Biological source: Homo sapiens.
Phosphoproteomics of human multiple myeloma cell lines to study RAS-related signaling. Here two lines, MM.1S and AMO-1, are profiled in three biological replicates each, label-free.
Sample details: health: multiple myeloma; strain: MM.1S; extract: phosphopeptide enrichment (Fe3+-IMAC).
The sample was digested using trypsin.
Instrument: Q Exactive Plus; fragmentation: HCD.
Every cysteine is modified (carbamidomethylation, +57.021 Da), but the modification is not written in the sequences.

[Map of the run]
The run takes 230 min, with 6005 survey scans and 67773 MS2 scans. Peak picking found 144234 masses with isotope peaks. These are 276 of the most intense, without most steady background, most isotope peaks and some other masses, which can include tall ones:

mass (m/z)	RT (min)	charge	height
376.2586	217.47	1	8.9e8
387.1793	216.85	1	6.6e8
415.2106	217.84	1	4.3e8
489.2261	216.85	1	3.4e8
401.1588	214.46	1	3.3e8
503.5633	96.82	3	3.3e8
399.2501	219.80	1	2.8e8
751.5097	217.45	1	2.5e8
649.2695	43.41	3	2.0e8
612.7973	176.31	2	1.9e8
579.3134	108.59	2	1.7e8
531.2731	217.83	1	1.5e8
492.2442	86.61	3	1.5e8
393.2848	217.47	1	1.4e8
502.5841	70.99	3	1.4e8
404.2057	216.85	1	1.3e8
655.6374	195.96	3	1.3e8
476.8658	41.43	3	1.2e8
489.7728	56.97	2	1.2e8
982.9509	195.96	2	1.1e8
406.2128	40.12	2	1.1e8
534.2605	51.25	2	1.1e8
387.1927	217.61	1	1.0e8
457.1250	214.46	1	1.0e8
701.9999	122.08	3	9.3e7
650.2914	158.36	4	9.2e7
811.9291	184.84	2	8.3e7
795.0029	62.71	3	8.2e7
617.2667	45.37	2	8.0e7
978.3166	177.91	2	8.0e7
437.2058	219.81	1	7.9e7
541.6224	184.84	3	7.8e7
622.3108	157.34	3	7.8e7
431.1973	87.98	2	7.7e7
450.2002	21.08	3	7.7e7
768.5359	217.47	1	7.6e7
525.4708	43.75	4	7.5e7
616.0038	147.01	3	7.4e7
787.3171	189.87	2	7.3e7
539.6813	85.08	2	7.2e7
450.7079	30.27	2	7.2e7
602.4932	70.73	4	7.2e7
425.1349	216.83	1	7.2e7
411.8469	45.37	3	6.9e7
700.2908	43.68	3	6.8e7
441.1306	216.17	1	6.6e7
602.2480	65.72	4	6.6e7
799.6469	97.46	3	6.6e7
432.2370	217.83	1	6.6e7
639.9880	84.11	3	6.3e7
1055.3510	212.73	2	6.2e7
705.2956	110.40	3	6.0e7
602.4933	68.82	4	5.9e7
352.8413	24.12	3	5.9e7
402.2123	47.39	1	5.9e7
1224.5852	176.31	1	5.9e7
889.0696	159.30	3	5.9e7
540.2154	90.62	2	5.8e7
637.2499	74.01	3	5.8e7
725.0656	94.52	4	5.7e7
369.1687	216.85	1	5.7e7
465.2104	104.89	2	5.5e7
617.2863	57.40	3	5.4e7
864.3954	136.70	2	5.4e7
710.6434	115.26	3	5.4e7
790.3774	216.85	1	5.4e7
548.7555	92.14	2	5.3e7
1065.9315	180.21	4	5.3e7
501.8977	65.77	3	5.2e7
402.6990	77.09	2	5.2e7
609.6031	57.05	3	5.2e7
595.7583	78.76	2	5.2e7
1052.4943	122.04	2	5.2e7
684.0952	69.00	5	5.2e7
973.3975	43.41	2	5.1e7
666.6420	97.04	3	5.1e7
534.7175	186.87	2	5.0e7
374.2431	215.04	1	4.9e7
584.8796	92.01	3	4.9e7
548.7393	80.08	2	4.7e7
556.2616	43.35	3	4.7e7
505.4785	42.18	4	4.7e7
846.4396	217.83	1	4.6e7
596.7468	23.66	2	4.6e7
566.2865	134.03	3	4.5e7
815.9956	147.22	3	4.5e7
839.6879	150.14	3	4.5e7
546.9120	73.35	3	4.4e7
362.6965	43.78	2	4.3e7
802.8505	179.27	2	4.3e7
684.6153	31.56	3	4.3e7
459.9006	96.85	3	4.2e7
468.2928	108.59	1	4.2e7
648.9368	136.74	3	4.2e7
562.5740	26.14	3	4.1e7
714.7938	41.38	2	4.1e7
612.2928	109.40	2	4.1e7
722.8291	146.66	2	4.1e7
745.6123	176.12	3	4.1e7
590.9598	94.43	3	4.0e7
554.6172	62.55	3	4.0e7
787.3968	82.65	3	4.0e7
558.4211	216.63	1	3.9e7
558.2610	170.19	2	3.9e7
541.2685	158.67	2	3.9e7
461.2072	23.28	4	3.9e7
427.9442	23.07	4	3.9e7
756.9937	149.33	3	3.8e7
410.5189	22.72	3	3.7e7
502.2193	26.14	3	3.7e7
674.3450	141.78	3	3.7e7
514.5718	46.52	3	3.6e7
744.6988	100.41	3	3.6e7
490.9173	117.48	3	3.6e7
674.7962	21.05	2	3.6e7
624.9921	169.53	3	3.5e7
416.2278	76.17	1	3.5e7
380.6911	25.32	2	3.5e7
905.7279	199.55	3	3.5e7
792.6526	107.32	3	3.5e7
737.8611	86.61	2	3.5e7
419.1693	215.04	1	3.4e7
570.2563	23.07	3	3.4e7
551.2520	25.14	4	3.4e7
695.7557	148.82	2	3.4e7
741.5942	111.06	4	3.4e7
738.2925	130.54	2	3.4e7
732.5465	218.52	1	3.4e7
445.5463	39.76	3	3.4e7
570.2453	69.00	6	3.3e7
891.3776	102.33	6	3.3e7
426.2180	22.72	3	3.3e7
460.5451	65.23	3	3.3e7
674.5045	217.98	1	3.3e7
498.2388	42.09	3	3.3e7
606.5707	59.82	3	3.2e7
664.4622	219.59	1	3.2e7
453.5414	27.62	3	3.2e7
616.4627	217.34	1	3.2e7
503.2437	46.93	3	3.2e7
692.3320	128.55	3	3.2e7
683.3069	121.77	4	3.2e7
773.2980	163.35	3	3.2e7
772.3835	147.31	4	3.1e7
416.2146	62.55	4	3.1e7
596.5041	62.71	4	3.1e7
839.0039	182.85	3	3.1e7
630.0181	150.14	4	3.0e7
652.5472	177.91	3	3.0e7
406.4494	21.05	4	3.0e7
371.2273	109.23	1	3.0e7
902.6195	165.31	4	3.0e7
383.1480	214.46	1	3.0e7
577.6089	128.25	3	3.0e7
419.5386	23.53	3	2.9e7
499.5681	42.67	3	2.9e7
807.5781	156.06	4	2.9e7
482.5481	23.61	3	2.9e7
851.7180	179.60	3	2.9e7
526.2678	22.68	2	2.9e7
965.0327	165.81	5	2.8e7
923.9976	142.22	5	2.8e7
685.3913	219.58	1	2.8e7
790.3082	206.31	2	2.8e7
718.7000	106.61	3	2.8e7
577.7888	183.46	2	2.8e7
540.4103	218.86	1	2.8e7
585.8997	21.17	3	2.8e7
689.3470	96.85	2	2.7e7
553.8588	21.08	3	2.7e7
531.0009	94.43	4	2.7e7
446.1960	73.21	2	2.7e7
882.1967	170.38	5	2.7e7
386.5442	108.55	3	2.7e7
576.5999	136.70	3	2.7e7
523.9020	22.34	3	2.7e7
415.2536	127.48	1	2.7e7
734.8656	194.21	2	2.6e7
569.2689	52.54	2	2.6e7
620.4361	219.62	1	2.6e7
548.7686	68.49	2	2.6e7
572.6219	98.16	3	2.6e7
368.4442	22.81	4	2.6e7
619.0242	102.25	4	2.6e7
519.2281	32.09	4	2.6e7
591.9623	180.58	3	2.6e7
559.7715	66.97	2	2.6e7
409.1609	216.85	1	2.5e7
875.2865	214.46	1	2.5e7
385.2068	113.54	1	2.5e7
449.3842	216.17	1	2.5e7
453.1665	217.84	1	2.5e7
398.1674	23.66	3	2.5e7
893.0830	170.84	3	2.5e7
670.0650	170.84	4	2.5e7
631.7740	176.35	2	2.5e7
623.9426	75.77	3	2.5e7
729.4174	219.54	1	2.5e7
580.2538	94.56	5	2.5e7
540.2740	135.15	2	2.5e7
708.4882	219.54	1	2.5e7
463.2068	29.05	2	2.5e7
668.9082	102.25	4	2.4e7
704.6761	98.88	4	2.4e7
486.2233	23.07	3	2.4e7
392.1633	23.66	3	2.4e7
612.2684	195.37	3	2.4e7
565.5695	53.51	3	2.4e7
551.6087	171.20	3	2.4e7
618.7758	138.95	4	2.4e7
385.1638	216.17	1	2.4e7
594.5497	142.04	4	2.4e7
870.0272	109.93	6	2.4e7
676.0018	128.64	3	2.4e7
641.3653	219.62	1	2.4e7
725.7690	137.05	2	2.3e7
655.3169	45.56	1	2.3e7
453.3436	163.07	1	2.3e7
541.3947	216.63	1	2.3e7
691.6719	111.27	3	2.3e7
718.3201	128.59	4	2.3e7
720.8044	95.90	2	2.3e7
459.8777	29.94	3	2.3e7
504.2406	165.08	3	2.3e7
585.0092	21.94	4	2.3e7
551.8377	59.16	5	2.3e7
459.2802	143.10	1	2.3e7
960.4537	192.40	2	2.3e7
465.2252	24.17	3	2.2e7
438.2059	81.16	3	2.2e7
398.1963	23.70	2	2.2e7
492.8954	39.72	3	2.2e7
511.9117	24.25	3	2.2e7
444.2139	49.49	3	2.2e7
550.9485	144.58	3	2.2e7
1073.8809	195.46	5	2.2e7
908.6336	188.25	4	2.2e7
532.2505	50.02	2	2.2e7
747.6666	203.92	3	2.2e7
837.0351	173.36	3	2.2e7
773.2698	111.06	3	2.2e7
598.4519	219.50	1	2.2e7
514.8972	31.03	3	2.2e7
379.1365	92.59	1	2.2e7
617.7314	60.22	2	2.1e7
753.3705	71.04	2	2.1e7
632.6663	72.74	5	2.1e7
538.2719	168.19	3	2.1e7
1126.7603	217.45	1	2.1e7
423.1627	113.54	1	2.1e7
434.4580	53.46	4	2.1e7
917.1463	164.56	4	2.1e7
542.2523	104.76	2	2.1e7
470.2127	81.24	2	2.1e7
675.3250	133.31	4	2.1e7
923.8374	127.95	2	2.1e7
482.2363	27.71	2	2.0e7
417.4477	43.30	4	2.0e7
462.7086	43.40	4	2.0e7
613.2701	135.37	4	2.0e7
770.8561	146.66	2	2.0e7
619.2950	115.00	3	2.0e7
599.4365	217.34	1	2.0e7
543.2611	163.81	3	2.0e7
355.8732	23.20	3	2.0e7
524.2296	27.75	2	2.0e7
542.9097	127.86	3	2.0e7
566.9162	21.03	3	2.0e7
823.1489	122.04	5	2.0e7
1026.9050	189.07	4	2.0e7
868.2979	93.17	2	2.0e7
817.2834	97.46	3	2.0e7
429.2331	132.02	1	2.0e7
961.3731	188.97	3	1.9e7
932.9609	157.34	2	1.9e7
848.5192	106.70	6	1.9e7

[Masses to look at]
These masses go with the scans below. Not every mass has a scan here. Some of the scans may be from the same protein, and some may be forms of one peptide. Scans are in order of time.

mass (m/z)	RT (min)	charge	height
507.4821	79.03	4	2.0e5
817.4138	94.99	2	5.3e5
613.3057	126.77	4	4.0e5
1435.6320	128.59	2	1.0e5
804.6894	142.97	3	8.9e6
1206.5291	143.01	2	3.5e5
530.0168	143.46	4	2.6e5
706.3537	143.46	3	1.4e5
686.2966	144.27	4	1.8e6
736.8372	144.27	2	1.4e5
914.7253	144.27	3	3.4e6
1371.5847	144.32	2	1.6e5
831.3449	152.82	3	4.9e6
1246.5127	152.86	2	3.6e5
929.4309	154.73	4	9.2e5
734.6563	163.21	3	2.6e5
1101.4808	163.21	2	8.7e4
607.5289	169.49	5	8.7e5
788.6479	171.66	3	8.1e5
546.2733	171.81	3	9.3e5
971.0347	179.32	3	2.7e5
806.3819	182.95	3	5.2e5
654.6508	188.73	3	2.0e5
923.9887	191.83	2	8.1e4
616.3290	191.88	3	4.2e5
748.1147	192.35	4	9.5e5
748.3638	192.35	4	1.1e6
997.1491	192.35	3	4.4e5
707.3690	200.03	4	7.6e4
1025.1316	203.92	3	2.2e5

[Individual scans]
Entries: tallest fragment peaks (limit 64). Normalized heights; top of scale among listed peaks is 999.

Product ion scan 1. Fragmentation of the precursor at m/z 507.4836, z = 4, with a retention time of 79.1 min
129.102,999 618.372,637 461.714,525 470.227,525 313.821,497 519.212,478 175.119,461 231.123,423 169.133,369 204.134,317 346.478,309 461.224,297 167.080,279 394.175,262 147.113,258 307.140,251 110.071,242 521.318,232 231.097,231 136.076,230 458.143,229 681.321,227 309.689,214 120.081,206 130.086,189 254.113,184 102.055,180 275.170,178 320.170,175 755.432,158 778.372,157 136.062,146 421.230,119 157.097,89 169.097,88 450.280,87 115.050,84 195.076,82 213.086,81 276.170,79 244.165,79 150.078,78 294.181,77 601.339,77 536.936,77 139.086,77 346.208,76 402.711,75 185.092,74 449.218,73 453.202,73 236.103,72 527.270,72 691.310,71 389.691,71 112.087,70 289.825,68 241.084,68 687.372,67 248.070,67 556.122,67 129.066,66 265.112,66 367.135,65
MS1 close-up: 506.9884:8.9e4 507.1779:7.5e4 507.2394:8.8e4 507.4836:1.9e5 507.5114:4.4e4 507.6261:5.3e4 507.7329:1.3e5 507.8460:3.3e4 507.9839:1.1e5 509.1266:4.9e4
Labelled peaks:
* 175.119 = y1 +R
* 450.280 = y3 +FK
* 521.318 = y4 +A
* 618.372 = y5 +P
* 309.689 = y5^2
* 755.432 = y6 +H
* 601.339 = y11^2
* 556.122 = b4
* 458.143 = b4-H3PO4
* 110.071 = imm. H
* 112.087 = imm. R-NH3
* 120.081 = imm. F
Best candidate: NS(+79.97)CNVGGGGGGFKHPAFKR - 90%
From: 7SK snRNA methylphosphate capping enzyme (MEPCE, Q7L2J0)

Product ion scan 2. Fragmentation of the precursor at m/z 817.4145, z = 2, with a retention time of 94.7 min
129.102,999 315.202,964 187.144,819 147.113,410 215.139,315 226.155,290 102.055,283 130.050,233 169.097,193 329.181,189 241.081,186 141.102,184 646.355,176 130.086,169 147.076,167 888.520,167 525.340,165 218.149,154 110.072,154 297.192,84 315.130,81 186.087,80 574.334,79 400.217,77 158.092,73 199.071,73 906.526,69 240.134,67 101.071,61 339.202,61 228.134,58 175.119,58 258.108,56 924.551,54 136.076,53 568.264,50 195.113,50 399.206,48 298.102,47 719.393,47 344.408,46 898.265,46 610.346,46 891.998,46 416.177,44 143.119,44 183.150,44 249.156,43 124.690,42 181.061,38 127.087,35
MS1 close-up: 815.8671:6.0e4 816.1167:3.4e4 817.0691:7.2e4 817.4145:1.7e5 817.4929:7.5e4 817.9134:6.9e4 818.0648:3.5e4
Labelled peaks:
* 147.113 = y1 +K
* 218.149 = y2 +A
* 315.202 = y3 +P
* 525.340 = y5 +PL
* 924.551 = y9
* 215.139 = b2 +TL
* 329.181 = b3 +N
* 400.217 = b4 +A
* 129.102 = y1-H2O
* 130.086 = y1-NH3
* 297.192 = y3-H2O
* 187.144 = a2
* 141.102 = int(PA-CO)
* 158.092 = int(NA-CO)
* 169.097 = int(PA)
* 186.087 = int(NA)
* 226.155 = int(PK)
* 228.134 = int(LN)
* 315.130 = int(NAE)
* 102.055 = imm. E
Best candidate: TLNAET(+79.97)PKSSPLPAK - 80%; alternatively TLNAETPKSS(+79.97)PLPAK - 10%
The peaks do not settle the modification site.
From: 7SK snRNA methylphosphate capping enzyme (MEPCE, Q7L2J0)

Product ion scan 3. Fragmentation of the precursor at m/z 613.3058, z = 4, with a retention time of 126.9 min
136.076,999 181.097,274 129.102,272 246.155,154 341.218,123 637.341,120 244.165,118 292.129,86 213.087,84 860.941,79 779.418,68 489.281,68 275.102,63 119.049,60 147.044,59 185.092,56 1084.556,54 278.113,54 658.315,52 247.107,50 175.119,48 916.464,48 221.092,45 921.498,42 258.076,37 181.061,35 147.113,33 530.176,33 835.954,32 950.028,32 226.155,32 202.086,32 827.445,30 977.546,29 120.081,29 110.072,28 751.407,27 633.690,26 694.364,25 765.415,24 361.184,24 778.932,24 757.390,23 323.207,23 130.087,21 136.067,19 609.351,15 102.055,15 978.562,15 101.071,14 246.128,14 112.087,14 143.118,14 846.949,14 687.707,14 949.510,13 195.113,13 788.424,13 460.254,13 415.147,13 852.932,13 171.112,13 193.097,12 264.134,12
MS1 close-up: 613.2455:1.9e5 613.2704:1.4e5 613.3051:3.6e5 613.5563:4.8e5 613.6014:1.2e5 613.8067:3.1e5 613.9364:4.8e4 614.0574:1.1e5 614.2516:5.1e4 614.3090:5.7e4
Labelled peaks:
* 147.113 = y1 +K
* 244.165 = y2 +P
* 341.218 = y3 +P
* 171.112 = y3^2
* 977.546 = y9
* 489.281 = y9^2
* 292.129 = b2 +YQ
* 129.102 = y1-H2O
* 130.087 = y1-NH3
* 226.155 = y2-H2O
* 323.207 = y3-H2O
* 778.932 = y15-H3PO4^2
* 835.954 = y16-H3PO4^2
* 275.102 = b2-NH3
* 264.134 = a2
* 193.097 = int(YG-CO)
* 195.113 = int(PP)
* 221.092 = int(YG)
* 278.113 = int(YGG)
* 637.341 = int(PPRTAN)
* 101.071 = imm. Q
* 112.087 = imm. R-NH3
* 136.076 = imm. Y
Best candidate: YQYGGLNSGRPVT(+79.97)PPRTANPPK - 70%; alternatively YQYGGLNS(+79.97)GRPVTPPRTANPPK - 20%
The peaks do not settle the modification site.
From: Serine/threonine-protein phosphatase PP1-beta catalytic subunit (PPP1CB, P62140)

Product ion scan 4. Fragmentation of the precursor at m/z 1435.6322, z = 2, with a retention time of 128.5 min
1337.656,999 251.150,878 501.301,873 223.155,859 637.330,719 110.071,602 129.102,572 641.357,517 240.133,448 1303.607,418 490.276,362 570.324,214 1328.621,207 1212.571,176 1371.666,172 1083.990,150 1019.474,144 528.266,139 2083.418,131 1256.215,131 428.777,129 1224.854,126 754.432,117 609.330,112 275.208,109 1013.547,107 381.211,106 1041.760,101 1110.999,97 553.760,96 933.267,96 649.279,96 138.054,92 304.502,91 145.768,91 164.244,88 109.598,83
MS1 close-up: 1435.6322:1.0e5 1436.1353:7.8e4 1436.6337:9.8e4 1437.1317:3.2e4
Labelled peaks:
* 275.208 = y2 +KK
* 501.301 = y4 +PE
* 251.150 = b2 +HI
* 637.330 = b5 +KEE
* 129.102 = y1-H2O
* 570.324 = y5-H3PO4
* 641.357 = y6-H3PO4
* 490.276 = b4-H2O
* 1303.607 = b11-H3PO4
* 223.155 = a2
* 110.071 = imm. H
Best candidate: HIKEEPLS(+79.97)EEEPCTSTAIAS(+79.97)PEKK - 35%; alternatively HIKEEPLSEEEPCTS(+79.97)TAIAS(+79.97)PEKK - 25%; alternatively HIKEEPLSEEEPCT(+79.97)STAIAS(+79.97)PEKK - 15%; alternatively HIKEEPLSEEEPCTST(+79.97)AIAS(+79.97)PEKK - 10%
The peaks do not settle the modification site.
From: Nucleolar protein 58 (NOP58, Q9Y2X3)

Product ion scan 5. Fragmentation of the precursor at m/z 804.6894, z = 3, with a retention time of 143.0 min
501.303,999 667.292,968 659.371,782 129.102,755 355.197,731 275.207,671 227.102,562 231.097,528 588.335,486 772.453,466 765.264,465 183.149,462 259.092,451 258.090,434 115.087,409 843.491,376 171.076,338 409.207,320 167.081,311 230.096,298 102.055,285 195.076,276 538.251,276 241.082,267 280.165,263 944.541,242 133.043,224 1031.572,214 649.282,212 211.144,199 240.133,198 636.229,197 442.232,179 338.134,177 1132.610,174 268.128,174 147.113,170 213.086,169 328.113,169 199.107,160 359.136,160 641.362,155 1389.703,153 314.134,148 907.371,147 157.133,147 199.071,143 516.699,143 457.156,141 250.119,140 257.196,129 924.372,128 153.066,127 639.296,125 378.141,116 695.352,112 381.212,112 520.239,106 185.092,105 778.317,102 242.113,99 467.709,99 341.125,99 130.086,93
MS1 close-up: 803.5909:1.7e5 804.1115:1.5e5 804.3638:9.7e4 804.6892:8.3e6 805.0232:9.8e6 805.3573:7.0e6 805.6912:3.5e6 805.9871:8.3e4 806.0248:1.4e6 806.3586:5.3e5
Labelled peaks:
* 147.113 = y1 +K
* 275.207 = y2 +K
* 501.303 = y4 +PE
* 588.335 = y5 +S
* 659.371 = y6 +A
* 772.453 = y7 +I
* 843.491 = y8 +A
* 944.541 = y9 +T
* 1031.572 = y10 +S
* 1132.610 = y11 +T
* 1389.703 = y13 +PC
* 695.352 = y13^2
* 259.092 = b2 +EE
* 636.229 = b5 +PLS(+79.97)
* 765.264 = b6 +E
* 129.102 = y1-H2O
* 130.086 = y1-NH3
* 257.196 = y2-H2O
* 641.362 = y6-H2O
* 241.082 = b2-H2O
* 338.134 = b3-H2O
* 538.251 = b5-H3PO4
* 667.292 = b6-H3PO4
* 102.055 = a1
* 231.097 = a2
* 167.081 = int(SP-H2O)
* 183.149 = int(PL-CO)
* 185.092 = int(SP)
* 199.107 = int(EP-CO)
* 211.144 = int(PL)
* 227.102 = int(EP)
* 230.096 = int(PC-CO)
* 258.090 = int(PC)
* 314.134 = int(SPE)
* 341.125 = int(PCT-H2O)
* 355.197 = int(PEK)
* 359.136 = int(PCT)
* 378.141 = int(PLS(+79.97))
* 442.232 = int(SPEK)
* 133.043 = imm. C(cam)
Best candidate: EEPLS(+79.97)EEEPCTSTAIASPEKK - 99%
From: Nucleolar protein 58 (NOP58, Q9Y2X3)

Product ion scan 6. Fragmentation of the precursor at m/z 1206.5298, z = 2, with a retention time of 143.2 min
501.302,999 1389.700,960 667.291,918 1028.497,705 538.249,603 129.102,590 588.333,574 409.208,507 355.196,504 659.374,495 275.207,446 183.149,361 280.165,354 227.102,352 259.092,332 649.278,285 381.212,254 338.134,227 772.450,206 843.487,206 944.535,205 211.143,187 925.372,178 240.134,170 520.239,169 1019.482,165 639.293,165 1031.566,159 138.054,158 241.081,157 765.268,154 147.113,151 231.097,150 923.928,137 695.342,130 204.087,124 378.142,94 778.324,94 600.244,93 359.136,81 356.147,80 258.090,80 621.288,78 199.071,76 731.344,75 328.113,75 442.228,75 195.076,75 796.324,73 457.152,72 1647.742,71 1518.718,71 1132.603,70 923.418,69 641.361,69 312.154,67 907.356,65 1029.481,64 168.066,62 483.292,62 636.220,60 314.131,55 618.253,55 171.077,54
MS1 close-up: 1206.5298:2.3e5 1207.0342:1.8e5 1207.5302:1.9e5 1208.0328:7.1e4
Same neutral mass as scan 5, in a different charge state and at about the same time. Shared peaks include scan 5's y6, y7, y8, y9, y10, y11, y13 and y13^2.
Labelled peaks:
* 147.113 = y1 +K
* 275.207 = y2 +K
* 501.302 = y4 +PE
* 588.333 = y5 +S
* 659.374 = y6 +A
* 772.450 = y7 +I
* 843.487 = y8 +A
* 944.535 = y9 +T
* 1031.566 = y10 +S
* 1132.603 = y11 +T
* 1389.700 = y13 +PC
* 695.342 = y13^2
* 1518.718 = y14 +E
* 259.092 = b2 +EE
* 356.147 = b3 +P
* 636.220 = b5 +LS(+79.97)
* 765.268 = b6 +E
* 129.102 = y1-H2O
* 483.292 = y4-H2O
* 641.361 = y6-H2O
* 923.418 = y17-H3PO4^2
* 1028.497 = y19-H3PO4^2
* 241.081 = b2-H2O
* 338.134 = b3-H2O
* 538.249 = b5-H3PO4
* 667.291 = b6-H3PO4
* 796.324 = b7-H3PO4
* 925.372 = b8-H3PO4
* 231.097 = a2
* 183.149 = int(PL-CO)
* 211.143 = int(PL)
* 227.102 = int(EP)
* 258.090 = int(PC)
* 314.131 = int(SPE)
* 355.196 = int(PEK)
* 359.136 = int(PCT)
* 378.142 = int(PLS(+79.97))
* 442.228 = int(SPEK)
* 618.253 = int(PCTSTA)
* 923.928 = y17-H3PO4^2 iso1
Best candidate: EEPLS(+79.97)EEEPCTSTAIASPEKK - 99%
From: Nucleolar protein 58 (NOP58, Q9Y2X3)

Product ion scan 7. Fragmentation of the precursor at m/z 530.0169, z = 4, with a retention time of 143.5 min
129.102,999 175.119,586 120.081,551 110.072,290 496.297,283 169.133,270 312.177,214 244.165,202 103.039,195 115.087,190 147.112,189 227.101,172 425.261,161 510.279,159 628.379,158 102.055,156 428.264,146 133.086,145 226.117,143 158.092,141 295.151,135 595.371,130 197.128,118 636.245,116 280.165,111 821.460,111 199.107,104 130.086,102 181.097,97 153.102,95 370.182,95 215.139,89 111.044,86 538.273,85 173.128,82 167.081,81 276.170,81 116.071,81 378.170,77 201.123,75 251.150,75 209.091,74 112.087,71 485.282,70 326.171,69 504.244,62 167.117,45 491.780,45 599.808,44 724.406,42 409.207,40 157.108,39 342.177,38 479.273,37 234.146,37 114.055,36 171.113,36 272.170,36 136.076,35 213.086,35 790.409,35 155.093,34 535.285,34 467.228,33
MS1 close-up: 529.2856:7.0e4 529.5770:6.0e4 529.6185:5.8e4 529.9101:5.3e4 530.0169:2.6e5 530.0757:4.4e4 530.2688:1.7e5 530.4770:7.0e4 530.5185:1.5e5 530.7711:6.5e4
Labelled peaks:
* 175.119 = y1 +R
* 312.177 = y2 +H
* 425.261 = y3 +I
* 496.297 = y4 +A
* 595.371 = y5 +V
* 724.406 = y6 +E
* 821.460 = y7 +P
* 114.055 = b1 +(+42.01)-A
* 504.244 = b4 +FKD
* 790.409 = b7 +TGK
* 157.108 = y1-H2O
* 158.092 = y1-NH3
* 295.151 = y2-NH3
* 479.273 = y4-NH3
* 535.285 = b10-H3PO4^2
* 599.808 = b11-H3PO4^2
* 326.171 = int(PVE)
* 102.055 = imm. E
* 110.072 = imm. H
* 112.087 = imm. R-NH3
* 120.081 = imm. F
Best candidate: (+42.01)-AFKDTGKT(+79.97)PVEPEVAIHR - 98%
From: Small ribosomal subunit protein uS10 (RPS20, P60866)

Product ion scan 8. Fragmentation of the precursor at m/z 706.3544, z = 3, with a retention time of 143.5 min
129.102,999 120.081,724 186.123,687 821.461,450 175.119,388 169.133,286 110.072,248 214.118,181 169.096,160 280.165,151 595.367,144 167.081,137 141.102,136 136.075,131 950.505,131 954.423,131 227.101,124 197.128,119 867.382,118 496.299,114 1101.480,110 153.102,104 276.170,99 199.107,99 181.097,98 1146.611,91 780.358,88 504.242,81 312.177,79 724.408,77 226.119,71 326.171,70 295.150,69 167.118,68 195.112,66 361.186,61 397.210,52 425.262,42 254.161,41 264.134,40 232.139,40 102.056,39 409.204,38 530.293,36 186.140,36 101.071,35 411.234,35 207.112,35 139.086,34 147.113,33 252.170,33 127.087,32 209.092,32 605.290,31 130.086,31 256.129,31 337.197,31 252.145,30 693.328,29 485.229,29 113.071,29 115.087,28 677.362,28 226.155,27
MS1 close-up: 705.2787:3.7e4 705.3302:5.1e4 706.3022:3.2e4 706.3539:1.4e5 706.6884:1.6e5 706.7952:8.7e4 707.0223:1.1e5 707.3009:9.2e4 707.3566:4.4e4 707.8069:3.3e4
Same neutral mass as scan 7, in a different charge state and at about the same time. The peaks in common include scan 7's b4, y1, y2, y3, y4, y5, y6 and y7.
Labelled peaks:
* 175.119 = y1 +R
* 312.177 = y2 +H
* 425.262 = y3 +I
* 496.299 = y4 +A
* 595.367 = y5 +V
* 724.408 = y6 +E
* 821.461 = y7 +P
* 411.234 = y7^2
* 950.505 = y8 +E
* 195.112 = b3^2 +(+42.01)-AFK
* 504.242 = b4 +D
* 605.290 = b5 +T
* 295.150 = y2-NH3
* 326.171 = int(PVE)
* 397.210 = int(PEVA)
* 102.056 = imm. E
* 110.072 = imm. H
* 120.081 = imm. F
Best candidate: (+42.01)-AFKDTGKT(+79.97)PVEPEVAIHR - 99%
From: Small ribosomal subunit protein uS10 (RPS20, P60866)

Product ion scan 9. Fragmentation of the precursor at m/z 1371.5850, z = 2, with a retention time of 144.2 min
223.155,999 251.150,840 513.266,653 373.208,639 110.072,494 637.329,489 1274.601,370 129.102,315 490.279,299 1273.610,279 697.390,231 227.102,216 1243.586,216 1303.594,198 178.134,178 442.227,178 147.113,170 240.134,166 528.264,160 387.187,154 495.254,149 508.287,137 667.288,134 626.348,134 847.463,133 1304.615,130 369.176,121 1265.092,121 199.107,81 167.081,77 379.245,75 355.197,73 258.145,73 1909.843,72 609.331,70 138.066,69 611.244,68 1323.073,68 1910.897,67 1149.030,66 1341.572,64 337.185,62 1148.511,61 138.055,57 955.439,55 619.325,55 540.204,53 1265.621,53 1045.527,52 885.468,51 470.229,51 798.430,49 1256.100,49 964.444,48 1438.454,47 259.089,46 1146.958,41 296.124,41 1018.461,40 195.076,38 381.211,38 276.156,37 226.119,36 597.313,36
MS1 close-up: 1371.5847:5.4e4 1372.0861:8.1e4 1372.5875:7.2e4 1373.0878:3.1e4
Labelled peaks:
* 147.113 = y1 +K
* 276.156 = y2 +E
* 373.208 = y3 +P
* 540.204 = y4 +S(+79.97)
* 611.244 = y5 +A
* 1341.572 = y12
* 251.150 = b2 +HI
* 379.245 = b3 +K
* 508.287 = b4 +E
* 637.329 = b5 +E
* 847.463 = b7 +PL
* 129.102 = y1-H2O
* 258.145 = y2-H2O
* 355.197 = y3-H2O
* 442.227 = y4-H3PO4
* 513.266 = y5-H3PO4
* 626.348 = y6-H3PO4
* 697.390 = y7-H3PO4
* 798.430 = y8-H3PO4
* 885.468 = y9-H3PO4
* 1243.586 = y12-H3PO4
* 490.279 = b4-H2O
* 619.325 = b5-H2O
* 1045.527 = b9-H3PO4
* 223.155 = a2
* 609.331 = a5
* 199.107 = int(EP-CO)
* 227.102 = int(EP)
* 369.176 = int(KEE-H2O)
* 387.187 = int(KEE)
* 110.072 = imm. H
Best candidate: HIKEEPLS(+79.97)EEEPCTSTAIAS(+79.97)PEK - 99%
From: Nucleolar protein 58 (NOP58, Q9Y2X3)

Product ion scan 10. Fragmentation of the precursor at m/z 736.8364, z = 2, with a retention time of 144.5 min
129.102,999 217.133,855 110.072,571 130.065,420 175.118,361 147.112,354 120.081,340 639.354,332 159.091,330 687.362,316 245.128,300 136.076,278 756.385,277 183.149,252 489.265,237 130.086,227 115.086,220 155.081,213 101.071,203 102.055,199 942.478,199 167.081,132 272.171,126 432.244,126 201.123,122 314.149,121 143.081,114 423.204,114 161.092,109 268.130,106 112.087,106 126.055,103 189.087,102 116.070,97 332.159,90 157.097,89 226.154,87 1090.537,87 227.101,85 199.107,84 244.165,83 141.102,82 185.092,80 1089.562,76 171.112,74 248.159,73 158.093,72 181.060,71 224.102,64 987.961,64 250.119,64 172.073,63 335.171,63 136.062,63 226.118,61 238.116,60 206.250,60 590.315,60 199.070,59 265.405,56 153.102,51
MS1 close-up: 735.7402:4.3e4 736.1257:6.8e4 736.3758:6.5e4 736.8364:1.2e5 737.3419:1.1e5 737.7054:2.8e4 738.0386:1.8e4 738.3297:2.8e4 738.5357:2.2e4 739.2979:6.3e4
Labelled peaks:
* 147.112 = y1 +K
* 248.159 = y2 +T
* 432.244 = y4 +PS
* 489.265 = y5 +G
* 590.315 = y6 +T
* 687.362 = y7 +P
* 189.087 = b2 +TS
* 129.102 = y1-H2O
* 130.086 = y1-NH3
* 756.385 = y8-H3PO4
* 942.478 = y10-H3PO4
* 1089.562 = y11-H3PO4
* 268.130 = b3-H2O
* 161.092 = a2
* 314.149 = int(SPF-H2O)
* 332.159 = int(SPF)
* 120.081 = imm. F
Best candidate: TSPFSVS(+79.97)PTGPSTK - 95%; alternatively TSPFS(+79.97)VSPTGPSTK - 5%
The peaks do not settle the modification site.
From: POU domain, class 2, transcription factor 2 (POU2F2, P09086)

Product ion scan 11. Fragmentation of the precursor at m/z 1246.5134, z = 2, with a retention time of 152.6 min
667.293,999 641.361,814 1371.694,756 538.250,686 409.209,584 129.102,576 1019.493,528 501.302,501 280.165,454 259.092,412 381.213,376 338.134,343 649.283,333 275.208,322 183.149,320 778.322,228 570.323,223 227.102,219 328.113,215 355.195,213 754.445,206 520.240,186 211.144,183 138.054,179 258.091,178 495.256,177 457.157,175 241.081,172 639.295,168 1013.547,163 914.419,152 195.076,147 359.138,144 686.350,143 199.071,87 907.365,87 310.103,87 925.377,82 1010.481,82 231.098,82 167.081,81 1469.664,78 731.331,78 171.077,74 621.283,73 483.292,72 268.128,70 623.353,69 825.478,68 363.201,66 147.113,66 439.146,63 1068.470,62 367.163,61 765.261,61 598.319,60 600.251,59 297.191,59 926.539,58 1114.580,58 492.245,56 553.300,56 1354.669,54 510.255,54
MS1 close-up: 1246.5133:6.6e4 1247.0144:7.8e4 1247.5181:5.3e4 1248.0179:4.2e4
Compared with scan 5, this peptide measures about 79.97 Da heavier. The peaks in common include scan 5's b2, b6, y1, y2 and y4. Moved by the same mass: that scan's y13 to 1469.664.
Labelled peaks:
* 147.113 = y1 +K
* 275.208 = y2 +K
* 501.302 = y4 +PE
* 1469.664 = y13
* 259.092 = b2 +EE
* 765.261 = b6
* 129.102 = y1-H2O
* 483.292 = y4-H2O
* 570.323 = y5-H3PO4
* 641.361 = y6-H3PO4
* 754.445 = y7-H3PO4
* 825.478 = y8-H3PO4
* 926.539 = y9-H3PO4
* 1013.547 = y10-H3PO4
* 1371.694 = y13-H3PO4
* 686.350 = y13-H3PO4^2
* 1068.470 = y19-H3PO4^2
* 241.081 = b2-H2O
* 338.134 = b3-H2O
* 538.250 = b5-H3PO4
* 667.293 = b6-H3PO4
* 925.377 = b8-H3PO4
* 231.098 = a2
* 183.149 = int(PL-CO)
* 211.144 = int(PL)
* 227.102 = int(EP)
* 258.091 = int(PC)
* 355.195 = int(PEK)
* 359.138 = int(PCT)
Best candidate: EEPLS(+79.97)EEEPCTSTAIAS(+79.97)PEKK - 99%
From: Nucleolar protein 58 (NOP58, Q9Y2X3)

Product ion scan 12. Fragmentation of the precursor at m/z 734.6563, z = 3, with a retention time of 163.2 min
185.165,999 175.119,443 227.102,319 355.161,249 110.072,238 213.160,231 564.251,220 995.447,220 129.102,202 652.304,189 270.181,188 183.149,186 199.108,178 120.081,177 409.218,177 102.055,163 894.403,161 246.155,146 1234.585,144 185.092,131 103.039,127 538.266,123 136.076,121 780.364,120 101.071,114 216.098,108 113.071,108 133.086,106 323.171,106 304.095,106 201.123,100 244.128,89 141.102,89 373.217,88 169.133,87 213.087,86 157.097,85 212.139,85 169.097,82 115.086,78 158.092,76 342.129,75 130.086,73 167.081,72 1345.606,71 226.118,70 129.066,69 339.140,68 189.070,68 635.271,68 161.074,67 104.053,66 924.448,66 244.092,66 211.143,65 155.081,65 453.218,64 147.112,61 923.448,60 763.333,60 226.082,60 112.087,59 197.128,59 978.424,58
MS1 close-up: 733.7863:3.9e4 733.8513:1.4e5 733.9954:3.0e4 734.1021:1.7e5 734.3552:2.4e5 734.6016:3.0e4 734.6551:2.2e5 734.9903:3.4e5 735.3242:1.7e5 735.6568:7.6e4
Labelled peaks:
* 175.119 = y1 +R
* 246.155 = y2 +A
* 409.218 = y3 +Y
* 538.266 = y4 +E
* 652.304 = y5 +N
* 780.364 = y6 +Q
* 894.403 = y7 +N
* 995.447 = y8 +T
* 213.160 = b2 +LV
* 270.181 = b3 +G
* 158.092 = y1-NH3
* 635.271 = y5-NH3
* 763.333 = y6-NH3
* 978.424 = y8-NH3
* 1234.585 = y11-H3PO4
* 185.165 = a2
* 129.102 = int(VG-CO)
* 157.097 = int(VG)
* 161.074 = int(GM-CO)
* 185.092 = int(DP-CO)
* 189.070 = int(GM)
* 199.108 = int(PE-CO)
* 201.123 = int(VT)
* 213.087 = int(DP)
* 216.098 = int(TN)
* 226.082 = int(NE-H2O)
* 227.102 = int(PE)
* 244.092 = int(NE)
* 304.095 = int(GMD)
* 342.129 = int(DPE)
* 355.161 = int(PEQ)
* 101.071 = imm. Q
* 102.055 = imm. E
* 104.053 = imm. M
* 112.087 = imm. R-NH3
* 136.076 = imm. Y
Best candidate: LVGMDPEQAS(+79.97)VTNQNEYAR - 99%
From: Palmitoyltransferase ZDHHC20 (ZDHHC20, Q5W0Z9)

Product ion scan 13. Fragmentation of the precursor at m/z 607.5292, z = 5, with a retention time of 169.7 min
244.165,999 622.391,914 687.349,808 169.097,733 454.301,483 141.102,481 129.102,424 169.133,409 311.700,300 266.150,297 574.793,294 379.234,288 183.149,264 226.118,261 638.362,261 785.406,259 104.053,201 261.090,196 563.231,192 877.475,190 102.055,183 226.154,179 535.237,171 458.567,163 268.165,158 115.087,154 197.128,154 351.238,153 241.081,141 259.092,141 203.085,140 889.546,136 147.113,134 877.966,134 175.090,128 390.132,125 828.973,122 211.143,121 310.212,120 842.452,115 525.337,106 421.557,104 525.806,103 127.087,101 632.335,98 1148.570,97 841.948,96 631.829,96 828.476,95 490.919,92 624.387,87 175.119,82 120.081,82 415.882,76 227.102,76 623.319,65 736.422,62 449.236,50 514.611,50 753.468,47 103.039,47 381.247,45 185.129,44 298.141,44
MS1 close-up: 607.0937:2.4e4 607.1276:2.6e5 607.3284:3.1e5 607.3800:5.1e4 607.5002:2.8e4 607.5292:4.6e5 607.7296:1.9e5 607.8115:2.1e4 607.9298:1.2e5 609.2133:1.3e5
Labelled peaks:
* 147.113 = y1 +K
* 244.165 = y4^2 +INL
* 889.546 = y8
* 785.406 = y14^2
* 841.948 = y15^2 +L
* 185.129 = b2 +AL
* 828.476 = b8
* 129.102 = y1-H2O
* 638.362 = b12-H2O^2
* 120.081 = imm. F
* 842.452 = y15^2 iso1
Best candidate: ALPHQAPLTARHGLASCTFNTLSTINLK with an M+1 precursor - 50%
From: Ras-like protein family member 12 (RASL12, Q9NYN1), if the peptide is right

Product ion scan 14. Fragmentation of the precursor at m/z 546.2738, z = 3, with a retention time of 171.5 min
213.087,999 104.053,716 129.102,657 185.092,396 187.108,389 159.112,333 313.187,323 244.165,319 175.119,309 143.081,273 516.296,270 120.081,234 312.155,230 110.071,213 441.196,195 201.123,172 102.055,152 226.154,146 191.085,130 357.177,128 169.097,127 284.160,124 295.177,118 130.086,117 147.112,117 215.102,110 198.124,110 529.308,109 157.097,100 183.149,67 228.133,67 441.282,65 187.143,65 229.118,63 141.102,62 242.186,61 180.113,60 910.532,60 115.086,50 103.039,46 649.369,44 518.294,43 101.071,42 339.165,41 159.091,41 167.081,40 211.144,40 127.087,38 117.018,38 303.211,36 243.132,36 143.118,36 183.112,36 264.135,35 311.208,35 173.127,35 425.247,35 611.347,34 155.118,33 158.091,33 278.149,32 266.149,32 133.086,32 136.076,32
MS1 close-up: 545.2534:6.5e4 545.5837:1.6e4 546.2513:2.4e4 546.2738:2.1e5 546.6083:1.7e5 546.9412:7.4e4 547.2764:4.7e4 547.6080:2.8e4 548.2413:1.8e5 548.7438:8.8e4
Labelled peaks: nothing assigned
Best candidate: not identified

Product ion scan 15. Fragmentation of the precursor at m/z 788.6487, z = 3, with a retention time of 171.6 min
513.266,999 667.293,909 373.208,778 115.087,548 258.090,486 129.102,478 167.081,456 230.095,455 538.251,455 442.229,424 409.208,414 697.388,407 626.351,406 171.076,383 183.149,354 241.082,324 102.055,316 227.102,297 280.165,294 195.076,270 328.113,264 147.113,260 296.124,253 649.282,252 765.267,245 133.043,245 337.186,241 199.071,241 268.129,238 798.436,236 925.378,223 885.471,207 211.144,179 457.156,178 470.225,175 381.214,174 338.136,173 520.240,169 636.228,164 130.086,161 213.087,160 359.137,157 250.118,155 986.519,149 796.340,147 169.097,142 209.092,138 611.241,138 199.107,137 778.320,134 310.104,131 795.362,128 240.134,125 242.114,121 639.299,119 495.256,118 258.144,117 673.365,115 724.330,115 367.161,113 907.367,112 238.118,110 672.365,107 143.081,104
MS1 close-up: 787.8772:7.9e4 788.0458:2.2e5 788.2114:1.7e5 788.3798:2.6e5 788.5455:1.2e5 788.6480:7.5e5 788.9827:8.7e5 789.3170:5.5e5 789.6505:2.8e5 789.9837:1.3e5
Relative to scan 6, the neutral mass is about 48.12 Da lighter. The peaks in common include that scan's b5, b6 and y1. Shifted by that mass: scan 6's y6 to 611.241 (y5 here), y7 to 724.330 (y6 here), y8 to 795.362 (y7 here).
Labelled peaks:
* 147.113 = y1 +K
* 373.208 = y3 +PE
* 611.241 = y5 +AS(+79.97)
* 724.330 = y6 +I
* 795.362 = y7 +A
* 636.228 = b5
* 765.267 = b6 +E
* 129.102 = y1-H2O
* 130.086 = y1-NH3
* 258.144 = y2-H2O
* 442.229 = y4-H3PO4
* 513.266 = y5-H3PO4
* 626.351 = y6-H3PO4
* 697.388 = y7-H3PO4
* 798.436 = y8-H3PO4
* 885.471 = y9-H3PO4
* 986.519 = y10-H3PO4
* 241.082 = b2-H2O
* 338.136 = b3-H2O
* 538.251 = b5-H3PO4
* 667.293 = b6-H3PO4
* 796.340 = b7-H3PO4
* 925.378 = b8-H3PO4
* 102.055 = a1
* 183.149 = int(PL-CO)
* 199.107 = int(EP-CO)
* 209.092 = int(EP-H2O)
* 211.144 = int(PL)
* 227.102 = int(EP)
* 230.095 = int(PC-CO)
* 258.090 = int(PC)
* 359.137 = int(PCT)
* 133.043 = imm. C(cam)
Best candidate: EEPLS(+79.97)EEEPCTSTAIAS(+79.97)PEK - 98%
From: Nucleolar protein 58 (NOP58, Q9Y2X3)

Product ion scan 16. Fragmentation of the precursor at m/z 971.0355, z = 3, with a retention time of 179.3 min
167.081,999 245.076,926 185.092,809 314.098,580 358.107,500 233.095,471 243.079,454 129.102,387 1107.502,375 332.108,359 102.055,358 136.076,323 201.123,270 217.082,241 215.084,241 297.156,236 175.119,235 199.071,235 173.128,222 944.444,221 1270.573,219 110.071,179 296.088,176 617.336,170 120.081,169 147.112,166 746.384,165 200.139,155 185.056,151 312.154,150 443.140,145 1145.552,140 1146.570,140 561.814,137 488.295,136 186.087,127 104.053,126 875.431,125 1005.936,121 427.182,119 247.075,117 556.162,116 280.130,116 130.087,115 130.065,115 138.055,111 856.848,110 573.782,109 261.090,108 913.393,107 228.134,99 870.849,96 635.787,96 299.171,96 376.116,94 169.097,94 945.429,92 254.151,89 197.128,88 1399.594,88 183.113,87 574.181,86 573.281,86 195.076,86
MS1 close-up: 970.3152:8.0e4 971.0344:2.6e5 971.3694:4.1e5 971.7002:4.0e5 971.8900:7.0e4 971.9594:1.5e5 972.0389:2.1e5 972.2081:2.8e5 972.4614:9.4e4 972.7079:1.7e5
Labelled peaks:
* 147.112 = y1 +K
* 488.295 = y4 +RNA
* 617.336 = y5 +E
* 746.384 = y6 +E
* 875.431 = y7 +E
* 261.090 = b2 +EM
* 376.116 = b3 +D
* 129.102 = y1-H2O
* 130.087 = y1-NH3
* 200.139 = y2-H2O
* 201.123 = y2-NH3
* 944.444 = y8-H3PO4
* 1107.502 = y9-H3PO4
* 1270.573 = y10-H3PO4
* 635.787 = y10-H3PO4^2
* 1399.594 = y11-H3PO4
* 243.079 = b2-H2O
* 358.107 = b3-H2O
* 574.181 = b5-H2O
* 102.055 = a1
* 233.095 = a2
* 299.171 = int(LAN)
* 314.098 = int(DES-H2O)
* 332.108 = int(DES)
* 104.053 = imm. M
* 136.076 = imm. Y
Best candidate: EMDESLANLS(+79.97)EDEYYS(+79.97)EEERNAK - 60%; alternatively EMDES(+79.97)LANLSEDEYYS(+79.97)EEERNAK - 35%
The peaks do not settle the modification site.
From: Lysine-specific histone demethylase 1A (KDM1A, O60341)

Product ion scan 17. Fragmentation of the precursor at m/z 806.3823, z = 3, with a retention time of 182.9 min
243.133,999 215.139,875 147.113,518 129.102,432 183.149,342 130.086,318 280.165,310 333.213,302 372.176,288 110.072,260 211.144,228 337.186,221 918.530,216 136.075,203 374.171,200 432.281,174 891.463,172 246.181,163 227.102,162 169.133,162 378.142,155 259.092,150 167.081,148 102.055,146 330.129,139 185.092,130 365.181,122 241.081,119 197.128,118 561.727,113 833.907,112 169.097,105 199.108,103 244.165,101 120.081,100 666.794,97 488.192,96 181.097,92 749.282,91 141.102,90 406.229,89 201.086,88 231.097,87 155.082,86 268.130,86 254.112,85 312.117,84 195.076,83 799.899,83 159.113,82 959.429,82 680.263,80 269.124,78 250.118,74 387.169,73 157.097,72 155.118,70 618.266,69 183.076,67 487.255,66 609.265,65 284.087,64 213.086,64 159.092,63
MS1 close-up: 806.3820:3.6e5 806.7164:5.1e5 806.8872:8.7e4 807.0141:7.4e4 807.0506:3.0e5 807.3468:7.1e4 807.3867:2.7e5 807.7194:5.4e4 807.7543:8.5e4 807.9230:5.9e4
Labelled peaks:
* 147.113 = y1 +K
* 246.181 = y2 +V
* 333.213 = y3 +S
* 432.281 = y4 +V
* 918.530 = y8
* 243.133 = b2 +IE
* 372.176 = b3 +E
* 129.102 = y1-H2O
* 130.086 = y1-NH3
* 833.907 = y15-H3PO4^2
* 215.139 = a2
* 141.102 = int(AP-CO)
* 157.097 = int(PS-CO)
* 167.081 = int(PS-H2O)
* 169.097 = int(AP)
* 183.076 = int(EA-H2O)
* 183.149 = int(PL-CO)
* 185.092 = int(PS)
* 199.108 = int(PE-CO)
* 201.086 = int(EA)
* 211.144 = int(PL)
* 227.102 = int(PE)
* 231.097 = int(EE-CO)
* 241.081 = int(EE-H2O)
* 259.092 = int(EE)
* 312.117 = int(EEA-H2O)
* 330.129 = int(EEA)
* 374.171 = int(PEF)
* 378.142 = int(PLS(+79.97))
* 487.255 = int(PEFI)
* 680.263 = int(PSENDH)
* 102.055 = imm. E
* 110.072 = imm. H
* 120.081 = imm. F
Best candidate: IEEAPLS(+79.97)PSENDHPEFIVSVK - 70%; alternatively IEEAPLSPS(+79.97)ENDHPEFIVSVK - 20%
The peaks do not settle the modification site.
From: Isoform 2 of X-box-binding protein 1 (XBP1, P17861-2)

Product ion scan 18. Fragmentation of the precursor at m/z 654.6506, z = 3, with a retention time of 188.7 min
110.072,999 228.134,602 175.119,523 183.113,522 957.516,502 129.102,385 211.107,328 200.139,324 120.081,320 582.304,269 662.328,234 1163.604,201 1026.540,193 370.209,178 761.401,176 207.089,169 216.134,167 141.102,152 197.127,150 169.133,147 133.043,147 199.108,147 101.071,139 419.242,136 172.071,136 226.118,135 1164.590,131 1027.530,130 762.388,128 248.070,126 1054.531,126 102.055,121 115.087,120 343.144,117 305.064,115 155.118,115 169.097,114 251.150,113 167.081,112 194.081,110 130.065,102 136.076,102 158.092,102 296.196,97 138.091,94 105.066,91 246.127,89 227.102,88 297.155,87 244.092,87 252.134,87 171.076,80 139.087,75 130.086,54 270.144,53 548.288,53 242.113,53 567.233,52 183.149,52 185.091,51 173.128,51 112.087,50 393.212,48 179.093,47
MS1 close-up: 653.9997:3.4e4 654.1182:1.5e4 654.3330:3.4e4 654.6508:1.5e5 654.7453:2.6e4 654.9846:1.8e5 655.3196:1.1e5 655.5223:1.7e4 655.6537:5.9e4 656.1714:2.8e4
Labelled peaks:
* 175.119 = y1 +R
* 419.242 = y3 +LM
* 548.288 = y4 +E
* 662.328 = y5 +N
* 761.401 = y6 +V
* 957.516 = y8 +PV
* 228.134 = b2 +LN
* 158.092 = y1-NH3
* 1026.540 = y9-H3PO4
* 1163.604 = y10-H3PO4
* 582.304 = y10-H3PO4^2
* 211.107 = b2-NH3
* 200.139 = a2
* 169.133 = int(PV-CO)
* 197.127 = int(PV)
* 244.092 = int(NE)
* 248.070 = int(SC)
* 251.150 = int(IH)
* 296.196 = int(PVV)
* 305.064 = int(HS(+79.97))
* 102.055 = imm. E
* 110.072 = imm. H
* 112.087 = imm. R-NH3
* 133.043 = imm. C(cam)
Best candidate: LNLSCIHS(+79.97)PVVNELMR - 99%
From: Nucleolar protein 58 (NOP58, Q9Y2X3)

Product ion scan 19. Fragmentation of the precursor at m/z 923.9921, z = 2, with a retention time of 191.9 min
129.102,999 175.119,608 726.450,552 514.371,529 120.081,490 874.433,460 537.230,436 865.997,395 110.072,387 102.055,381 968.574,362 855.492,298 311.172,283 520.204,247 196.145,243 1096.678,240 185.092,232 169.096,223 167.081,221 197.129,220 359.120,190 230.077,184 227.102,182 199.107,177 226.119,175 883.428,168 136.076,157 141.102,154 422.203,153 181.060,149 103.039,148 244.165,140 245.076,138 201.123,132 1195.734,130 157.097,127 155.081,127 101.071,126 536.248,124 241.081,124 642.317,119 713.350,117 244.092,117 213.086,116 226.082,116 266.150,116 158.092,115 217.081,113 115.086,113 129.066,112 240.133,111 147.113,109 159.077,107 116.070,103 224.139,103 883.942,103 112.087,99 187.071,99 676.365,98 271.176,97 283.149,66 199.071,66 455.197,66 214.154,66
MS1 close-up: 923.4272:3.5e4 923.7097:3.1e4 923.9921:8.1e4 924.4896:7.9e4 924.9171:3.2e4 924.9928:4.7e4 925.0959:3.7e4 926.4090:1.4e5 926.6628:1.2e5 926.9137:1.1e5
Labelled peaks:
* 175.119 = y1 +R
* 514.371 = y4 +ILL
* 726.450 = y6 +PD
* 855.492 = y7 +E
* 968.574 = y8 +L
* 1096.678 = y9 +K
* 1195.734 = y10 +V
* 158.092 = y1-NH3
* 271.176 = y2-NH3
* 224.139 = b2-H2O
* 311.172 = b3-H3PO4
* 101.071 = a1
* 214.154 = a2
* 102.055 = imm. E
* 112.087 = imm. R-NH3
Best candidate: QIS(+79.97)QDVKLEPDILLR - 99%
From: AMP deaminase 2 (AMPD2, Q01433)

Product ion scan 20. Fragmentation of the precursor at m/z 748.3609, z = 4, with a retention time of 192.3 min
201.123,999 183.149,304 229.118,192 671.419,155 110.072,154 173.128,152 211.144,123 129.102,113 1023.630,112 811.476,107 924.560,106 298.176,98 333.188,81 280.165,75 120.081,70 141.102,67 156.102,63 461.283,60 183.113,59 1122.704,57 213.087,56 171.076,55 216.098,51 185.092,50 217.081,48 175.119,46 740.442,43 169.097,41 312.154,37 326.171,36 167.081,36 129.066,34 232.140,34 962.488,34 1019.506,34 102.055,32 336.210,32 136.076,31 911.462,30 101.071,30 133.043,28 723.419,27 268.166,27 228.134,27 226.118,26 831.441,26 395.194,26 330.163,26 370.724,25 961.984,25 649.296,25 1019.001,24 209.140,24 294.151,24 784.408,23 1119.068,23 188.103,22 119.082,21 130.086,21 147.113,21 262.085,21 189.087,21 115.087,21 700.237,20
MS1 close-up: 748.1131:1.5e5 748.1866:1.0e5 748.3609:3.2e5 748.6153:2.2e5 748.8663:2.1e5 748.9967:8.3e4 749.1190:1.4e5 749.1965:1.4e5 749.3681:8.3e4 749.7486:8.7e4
Labelled peaks:
* 175.119 = y1 +R
* 232.140 = y2 +G
* 333.188 = y3 +T
* 461.283 = y4 +K
* 671.419 = y6 +PL
* 336.210 = y6^2
* 229.118 = b2 +DI
* 330.163 = b3 +T
* 740.442 = y7-H3PO4
* 370.724 = y7-H3PO4^2
* 811.476 = y8-H3PO4
* 924.560 = y9-H3PO4
* 1023.630 = y10-H3PO4
* 1122.704 = y11-H3PO4
* 723.419 = y14-H3PO4^2
* 911.462 = y17-H3PO4^2
* 961.984 = y18-H3PO4^2
* 1119.068 = y21-H3PO4^2
* 312.154 = b3-H2O
* 201.123 = a2
* 183.149 = int(PL-CO)
* 185.092 = int(DP-CO)
* 188.103 = int(NT-CO)
* 189.087 = int(TD-CO)
* 211.144 = int(PL)
* 213.087 = int(DP)
* 216.098 = int(NT)
* 217.081 = int(TD)
* 228.134 = int(LN)
* 262.085 = int(TC)
* 280.165 = int(PLS-H2O)
* 298.176 = int(PLS)
* 326.171 = int(DPL)
* 102.055 = imm. E
* 110.072 = imm. H
* 133.043 = imm. C(cam)
* 962.488 = y18-H3PO4^2 iso1
Best candidate: DITDPLSLNTCTDEGHVVLAS(+79.97)PLKTGR with an M+1 precursor - 95%
From: 7SK snRNA methylphosphate capping enzyme (MEPCE, Q7L2J0)

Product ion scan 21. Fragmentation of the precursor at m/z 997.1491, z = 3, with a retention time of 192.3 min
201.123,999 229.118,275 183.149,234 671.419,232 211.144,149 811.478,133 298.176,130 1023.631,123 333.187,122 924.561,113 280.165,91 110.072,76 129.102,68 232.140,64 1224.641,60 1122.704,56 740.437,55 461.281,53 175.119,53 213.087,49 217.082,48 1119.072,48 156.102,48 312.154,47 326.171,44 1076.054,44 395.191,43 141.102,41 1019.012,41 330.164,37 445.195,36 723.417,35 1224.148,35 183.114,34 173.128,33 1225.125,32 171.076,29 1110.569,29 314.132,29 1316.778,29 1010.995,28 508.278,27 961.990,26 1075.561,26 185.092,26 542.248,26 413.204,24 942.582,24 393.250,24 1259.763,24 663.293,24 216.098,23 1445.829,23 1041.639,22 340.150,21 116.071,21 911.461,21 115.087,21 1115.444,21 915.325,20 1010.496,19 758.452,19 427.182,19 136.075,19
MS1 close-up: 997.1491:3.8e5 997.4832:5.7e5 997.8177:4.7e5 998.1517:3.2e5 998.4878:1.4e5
Labelled peaks:
* 175.119 = y1 +R
* 232.140 = y2 +G
* 333.187 = y3 +T
* 461.281 = y4 +K
* 671.419 = y6 +PL
* 229.118 = b2 +DI
* 330.164 = b3 +T
* 445.195 = b4 +D
* 542.248 = b5 +P
* 740.437 = y7-H3PO4
* 811.478 = y8-H3PO4
* 924.561 = y9-H3PO4
* 1023.631 = y10-H3PO4
* 1122.704 = y11-H3PO4
* 1259.763 = y12-H3PO4
* 1316.778 = y13-H3PO4
* 1445.829 = y14-H3PO4
* 723.417 = y14-H3PO4^2
* 911.461 = y17-H3PO4^2
* 961.990 = y18-H3PO4^2
* 1019.012 = y19-H3PO4^2
* 1075.561 = y20-H3PO4^2
* 1119.072 = y21-H3PO4^2
* 1224.148 = y23-H3PO4^2
* 312.154 = b3-H2O
* 427.182 = b4-H2O
* 201.123 = a2
* 183.149 = int(PL-CO)
* 185.092 = int(DP-CO)
* 211.144 = int(PL)
* 213.087 = int(DP)
* 216.098 = int(NT)
* 217.082 = int(TD)
* 280.165 = int(PLS-H2O)
* 298.176 = int(PLS)
* 314.132 = int(TDP)
* 326.171 = int(DPL)
* 413.204 = int(DPLS)
* 110.072 = imm. H
* 1076.054 = y20-H3PO4^2 iso1
* 1224.641 = y23-H3PO4^2 iso1
Best candidate: DITDPLSLNTCTDEGHVVLAS(+79.97)PLKTGR - 99%
From: 7SK snRNA methylphosphate capping enzyme (MEPCE, Q7L2J0)

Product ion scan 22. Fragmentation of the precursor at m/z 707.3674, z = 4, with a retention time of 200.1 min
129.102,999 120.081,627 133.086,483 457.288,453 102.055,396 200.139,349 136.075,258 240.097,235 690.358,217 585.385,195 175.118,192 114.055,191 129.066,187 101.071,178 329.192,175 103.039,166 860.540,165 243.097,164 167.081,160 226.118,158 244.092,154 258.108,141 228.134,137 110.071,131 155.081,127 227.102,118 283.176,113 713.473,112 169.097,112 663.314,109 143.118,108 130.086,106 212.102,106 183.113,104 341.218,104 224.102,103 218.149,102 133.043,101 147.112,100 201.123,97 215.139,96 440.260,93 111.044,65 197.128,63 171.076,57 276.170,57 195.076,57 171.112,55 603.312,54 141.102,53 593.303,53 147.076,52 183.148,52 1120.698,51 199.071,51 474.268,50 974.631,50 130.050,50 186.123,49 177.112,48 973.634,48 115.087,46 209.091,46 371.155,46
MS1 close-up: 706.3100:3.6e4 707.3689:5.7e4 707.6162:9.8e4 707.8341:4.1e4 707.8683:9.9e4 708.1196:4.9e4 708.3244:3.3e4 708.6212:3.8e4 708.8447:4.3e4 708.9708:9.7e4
Labelled peaks: nothing assigned
Best candidate: unidentified

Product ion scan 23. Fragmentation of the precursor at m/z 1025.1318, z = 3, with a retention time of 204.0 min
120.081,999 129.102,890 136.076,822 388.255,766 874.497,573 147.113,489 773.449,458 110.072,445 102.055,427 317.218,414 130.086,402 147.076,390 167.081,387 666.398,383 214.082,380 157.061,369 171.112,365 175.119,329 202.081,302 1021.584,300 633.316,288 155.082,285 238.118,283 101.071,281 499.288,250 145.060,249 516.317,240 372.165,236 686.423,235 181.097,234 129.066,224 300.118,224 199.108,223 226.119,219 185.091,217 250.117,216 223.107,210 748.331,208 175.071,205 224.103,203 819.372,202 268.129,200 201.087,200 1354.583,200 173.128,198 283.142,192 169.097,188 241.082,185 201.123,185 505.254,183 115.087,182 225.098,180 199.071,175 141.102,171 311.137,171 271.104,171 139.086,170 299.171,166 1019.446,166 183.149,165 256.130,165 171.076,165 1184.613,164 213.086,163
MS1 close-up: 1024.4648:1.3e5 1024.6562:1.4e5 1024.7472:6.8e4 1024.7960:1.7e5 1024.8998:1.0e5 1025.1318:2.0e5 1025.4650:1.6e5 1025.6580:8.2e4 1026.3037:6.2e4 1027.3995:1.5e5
Labelled peaks:
* 147.113 = y1 +K
* 317.218 = y3 +GL
* 388.255 = y4 +A
* 516.317 = y5 +Q
* 686.423 = y7 +GL
* 773.449 = y8 +S
* 874.497 = y9 +T
* 175.071 = b2 +SS
* 129.102 = y1-H2O
* 130.086 = y1-NH3
* 499.288 = y5-NH3
* 157.061 = b2-H2O
* 214.082 = b3-H2O
* 271.104 = b4-H2O
* 147.076 = a2
* 129.066 = int(AG)
* 145.060 = int(SG)
* 155.082 = int(GP)
* 171.112 = int(GL)
* 173.128 = int(LS-CO)
* 181.097 = int(PT-H2O)
* 199.108 = int(PT)
* 201.123 = int(LS)
* 202.081 = int(SGG)
* 225.098 = int(SH)
* 283.142 = int(FY-CO)
* 299.171 = int(GLQ)
* 311.137 = int(FY)
* 372.165 = int(SHF)
* 101.071 = imm. Q
* 110.072 = imm. H
* 120.081 = imm. F
* 136.076 = imm. Y
Best candidate: SSGGSGGGPLSHFYSGS(+79.97)PTSYFTSGLQAGLK with an M+2 precursor - 25%; alternatively SSGGSGGGPLS(+79.97)HFYSGSPTSYFTSGLQAGLK with an M+2 precursor - 15%; alternatively SS(+79.97)GGSGGGPLSHFYSGSPTSYFTSGLQAGLK with an M+2 precursor - 15%; alternatively SSGGSGGGPLSHFYSGSPTS(+79.97)YFTSGLQAGLK with an M+2 precursor - 10%
The peaks do not settle the modification site.
From: Isoform 2 of Ribonucleoprotein PTB-binding 1 (RAVER1, Q8IY67-2), if the peptide is right

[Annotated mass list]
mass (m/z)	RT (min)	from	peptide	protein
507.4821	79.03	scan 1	NS(+79.97)CNVGGGGGGFKHPAFKR	MEPCE
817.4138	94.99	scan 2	TLNAET(+79.97)PKSSPLPAK (site uncertain)	MEPCE
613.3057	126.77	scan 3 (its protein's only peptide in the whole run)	YQYGGLNSGRPVT(+79.97)PPRTANPPK (site uncertain)	PPP1CB (rests on one peptide)
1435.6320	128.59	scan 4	HIKEEPLS(+79.97)EEEPCTSTAIAS(+79.97)PEKK (site uncertain)	NOP58
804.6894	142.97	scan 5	EEPLS(+79.97)EEEPCTSTAIASPEKK	NOP58
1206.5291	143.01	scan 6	EEPLS(+79.97)EEEPCTSTAIASPEKK	NOP58
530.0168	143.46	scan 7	(+42.01)-AFKDTGKT(+79.97)PVEPEVAIHR	RPS20
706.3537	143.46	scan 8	(+42.01)-AFKDTGKT(+79.97)PVEPEVAIHR	RPS20
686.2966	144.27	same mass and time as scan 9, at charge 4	HIKEEPLS(+79.97)EEEPCTSTAIAS(+79.97)PEK	NOP58
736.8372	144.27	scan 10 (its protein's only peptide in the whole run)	TSPFSVS(+79.97)PTGPSTK (site uncertain)	POU2F2 (rests on one peptide)
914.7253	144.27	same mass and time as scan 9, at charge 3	HIKEEPLS(+79.97)EEEPCTSTAIAS(+79.97)PEK	NOP58
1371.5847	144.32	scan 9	HIKEEPLS(+79.97)EEEPCTSTAIAS(+79.97)PEK	NOP58
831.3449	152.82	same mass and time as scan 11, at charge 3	EEPLS(+79.97)EEEPCTSTAIAS(+79.97)PEKK	NOP58
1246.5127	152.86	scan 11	EEPLS(+79.97)EEEPCTSTAIAS(+79.97)PEKK	NOP58
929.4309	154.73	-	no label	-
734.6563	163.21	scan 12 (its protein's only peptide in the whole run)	LVGMDPEQAS(+79.97)VTNQNEYAR	ZDHHC20 (rests on one peptide)
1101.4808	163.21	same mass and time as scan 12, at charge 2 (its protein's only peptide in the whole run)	LVGMDPEQAS(+79.97)VTNQNEYAR	ZDHHC20 (rests on one peptide)
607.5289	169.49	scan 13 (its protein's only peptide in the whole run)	ALPHQAPLTARHGLASCTFNTLSTINLK with an M+1 precursor (uncertain)	RASL12, if the peptide is right (rests on one peptide)
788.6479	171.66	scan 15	EEPLS(+79.97)EEEPCTSTAIAS(+79.97)PEK	NOP58
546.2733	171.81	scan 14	no label	-
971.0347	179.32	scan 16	EMDESLANLS(+79.97)EDEYYS(+79.97)EEERNAK (site uncertain)	KDM1A
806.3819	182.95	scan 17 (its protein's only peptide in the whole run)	IEEAPLS(+79.97)PSENDHPEFIVSVK (site uncertain)	XBP1 (rests on one peptide)
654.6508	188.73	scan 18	LNLSCIHS(+79.97)PVVNELMR	NOP58
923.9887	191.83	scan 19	QIS(+79.97)QDVKLEPDILLR	AMPD2
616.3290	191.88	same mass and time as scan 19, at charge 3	QIS(+79.97)QDVKLEPDILLR	AMPD2
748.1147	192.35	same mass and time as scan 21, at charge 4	DITDPLSLNTCTDEGHVVLAS(+79.97)PLKTGR	MEPCE
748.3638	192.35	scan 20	DITDPLSLNTCTDEGHVVLAS(+79.97)PLKTGR with an M+1 precursor	MEPCE
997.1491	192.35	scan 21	DITDPLSLNTCTDEGHVVLAS(+79.97)PLKTGR	MEPCE
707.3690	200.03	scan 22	no label	-
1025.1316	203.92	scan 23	SSGGSGGGPLSHFYSGS(+79.97)PTSYFTSGLQAGLK with an M+2 precursor (only a guess)	RAVER1, if the peptide is right

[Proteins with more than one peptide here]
- Scans 1, 2, 20 and 21: 3 peptides of 7SK snRNA methylphosphate capping enzyme (MEPCE, Q7L2J0). These scans cover residues 151-169, 208-222 and 234-260 of its 689 residues.
- Scans 4, 5, 6, 9, 11, 15 and 18: 5 peptides of Nucleolar protein 58 (NOP58, Q9Y2X3). These scans cover residues 102-117 and 495-518 of its 529 residues.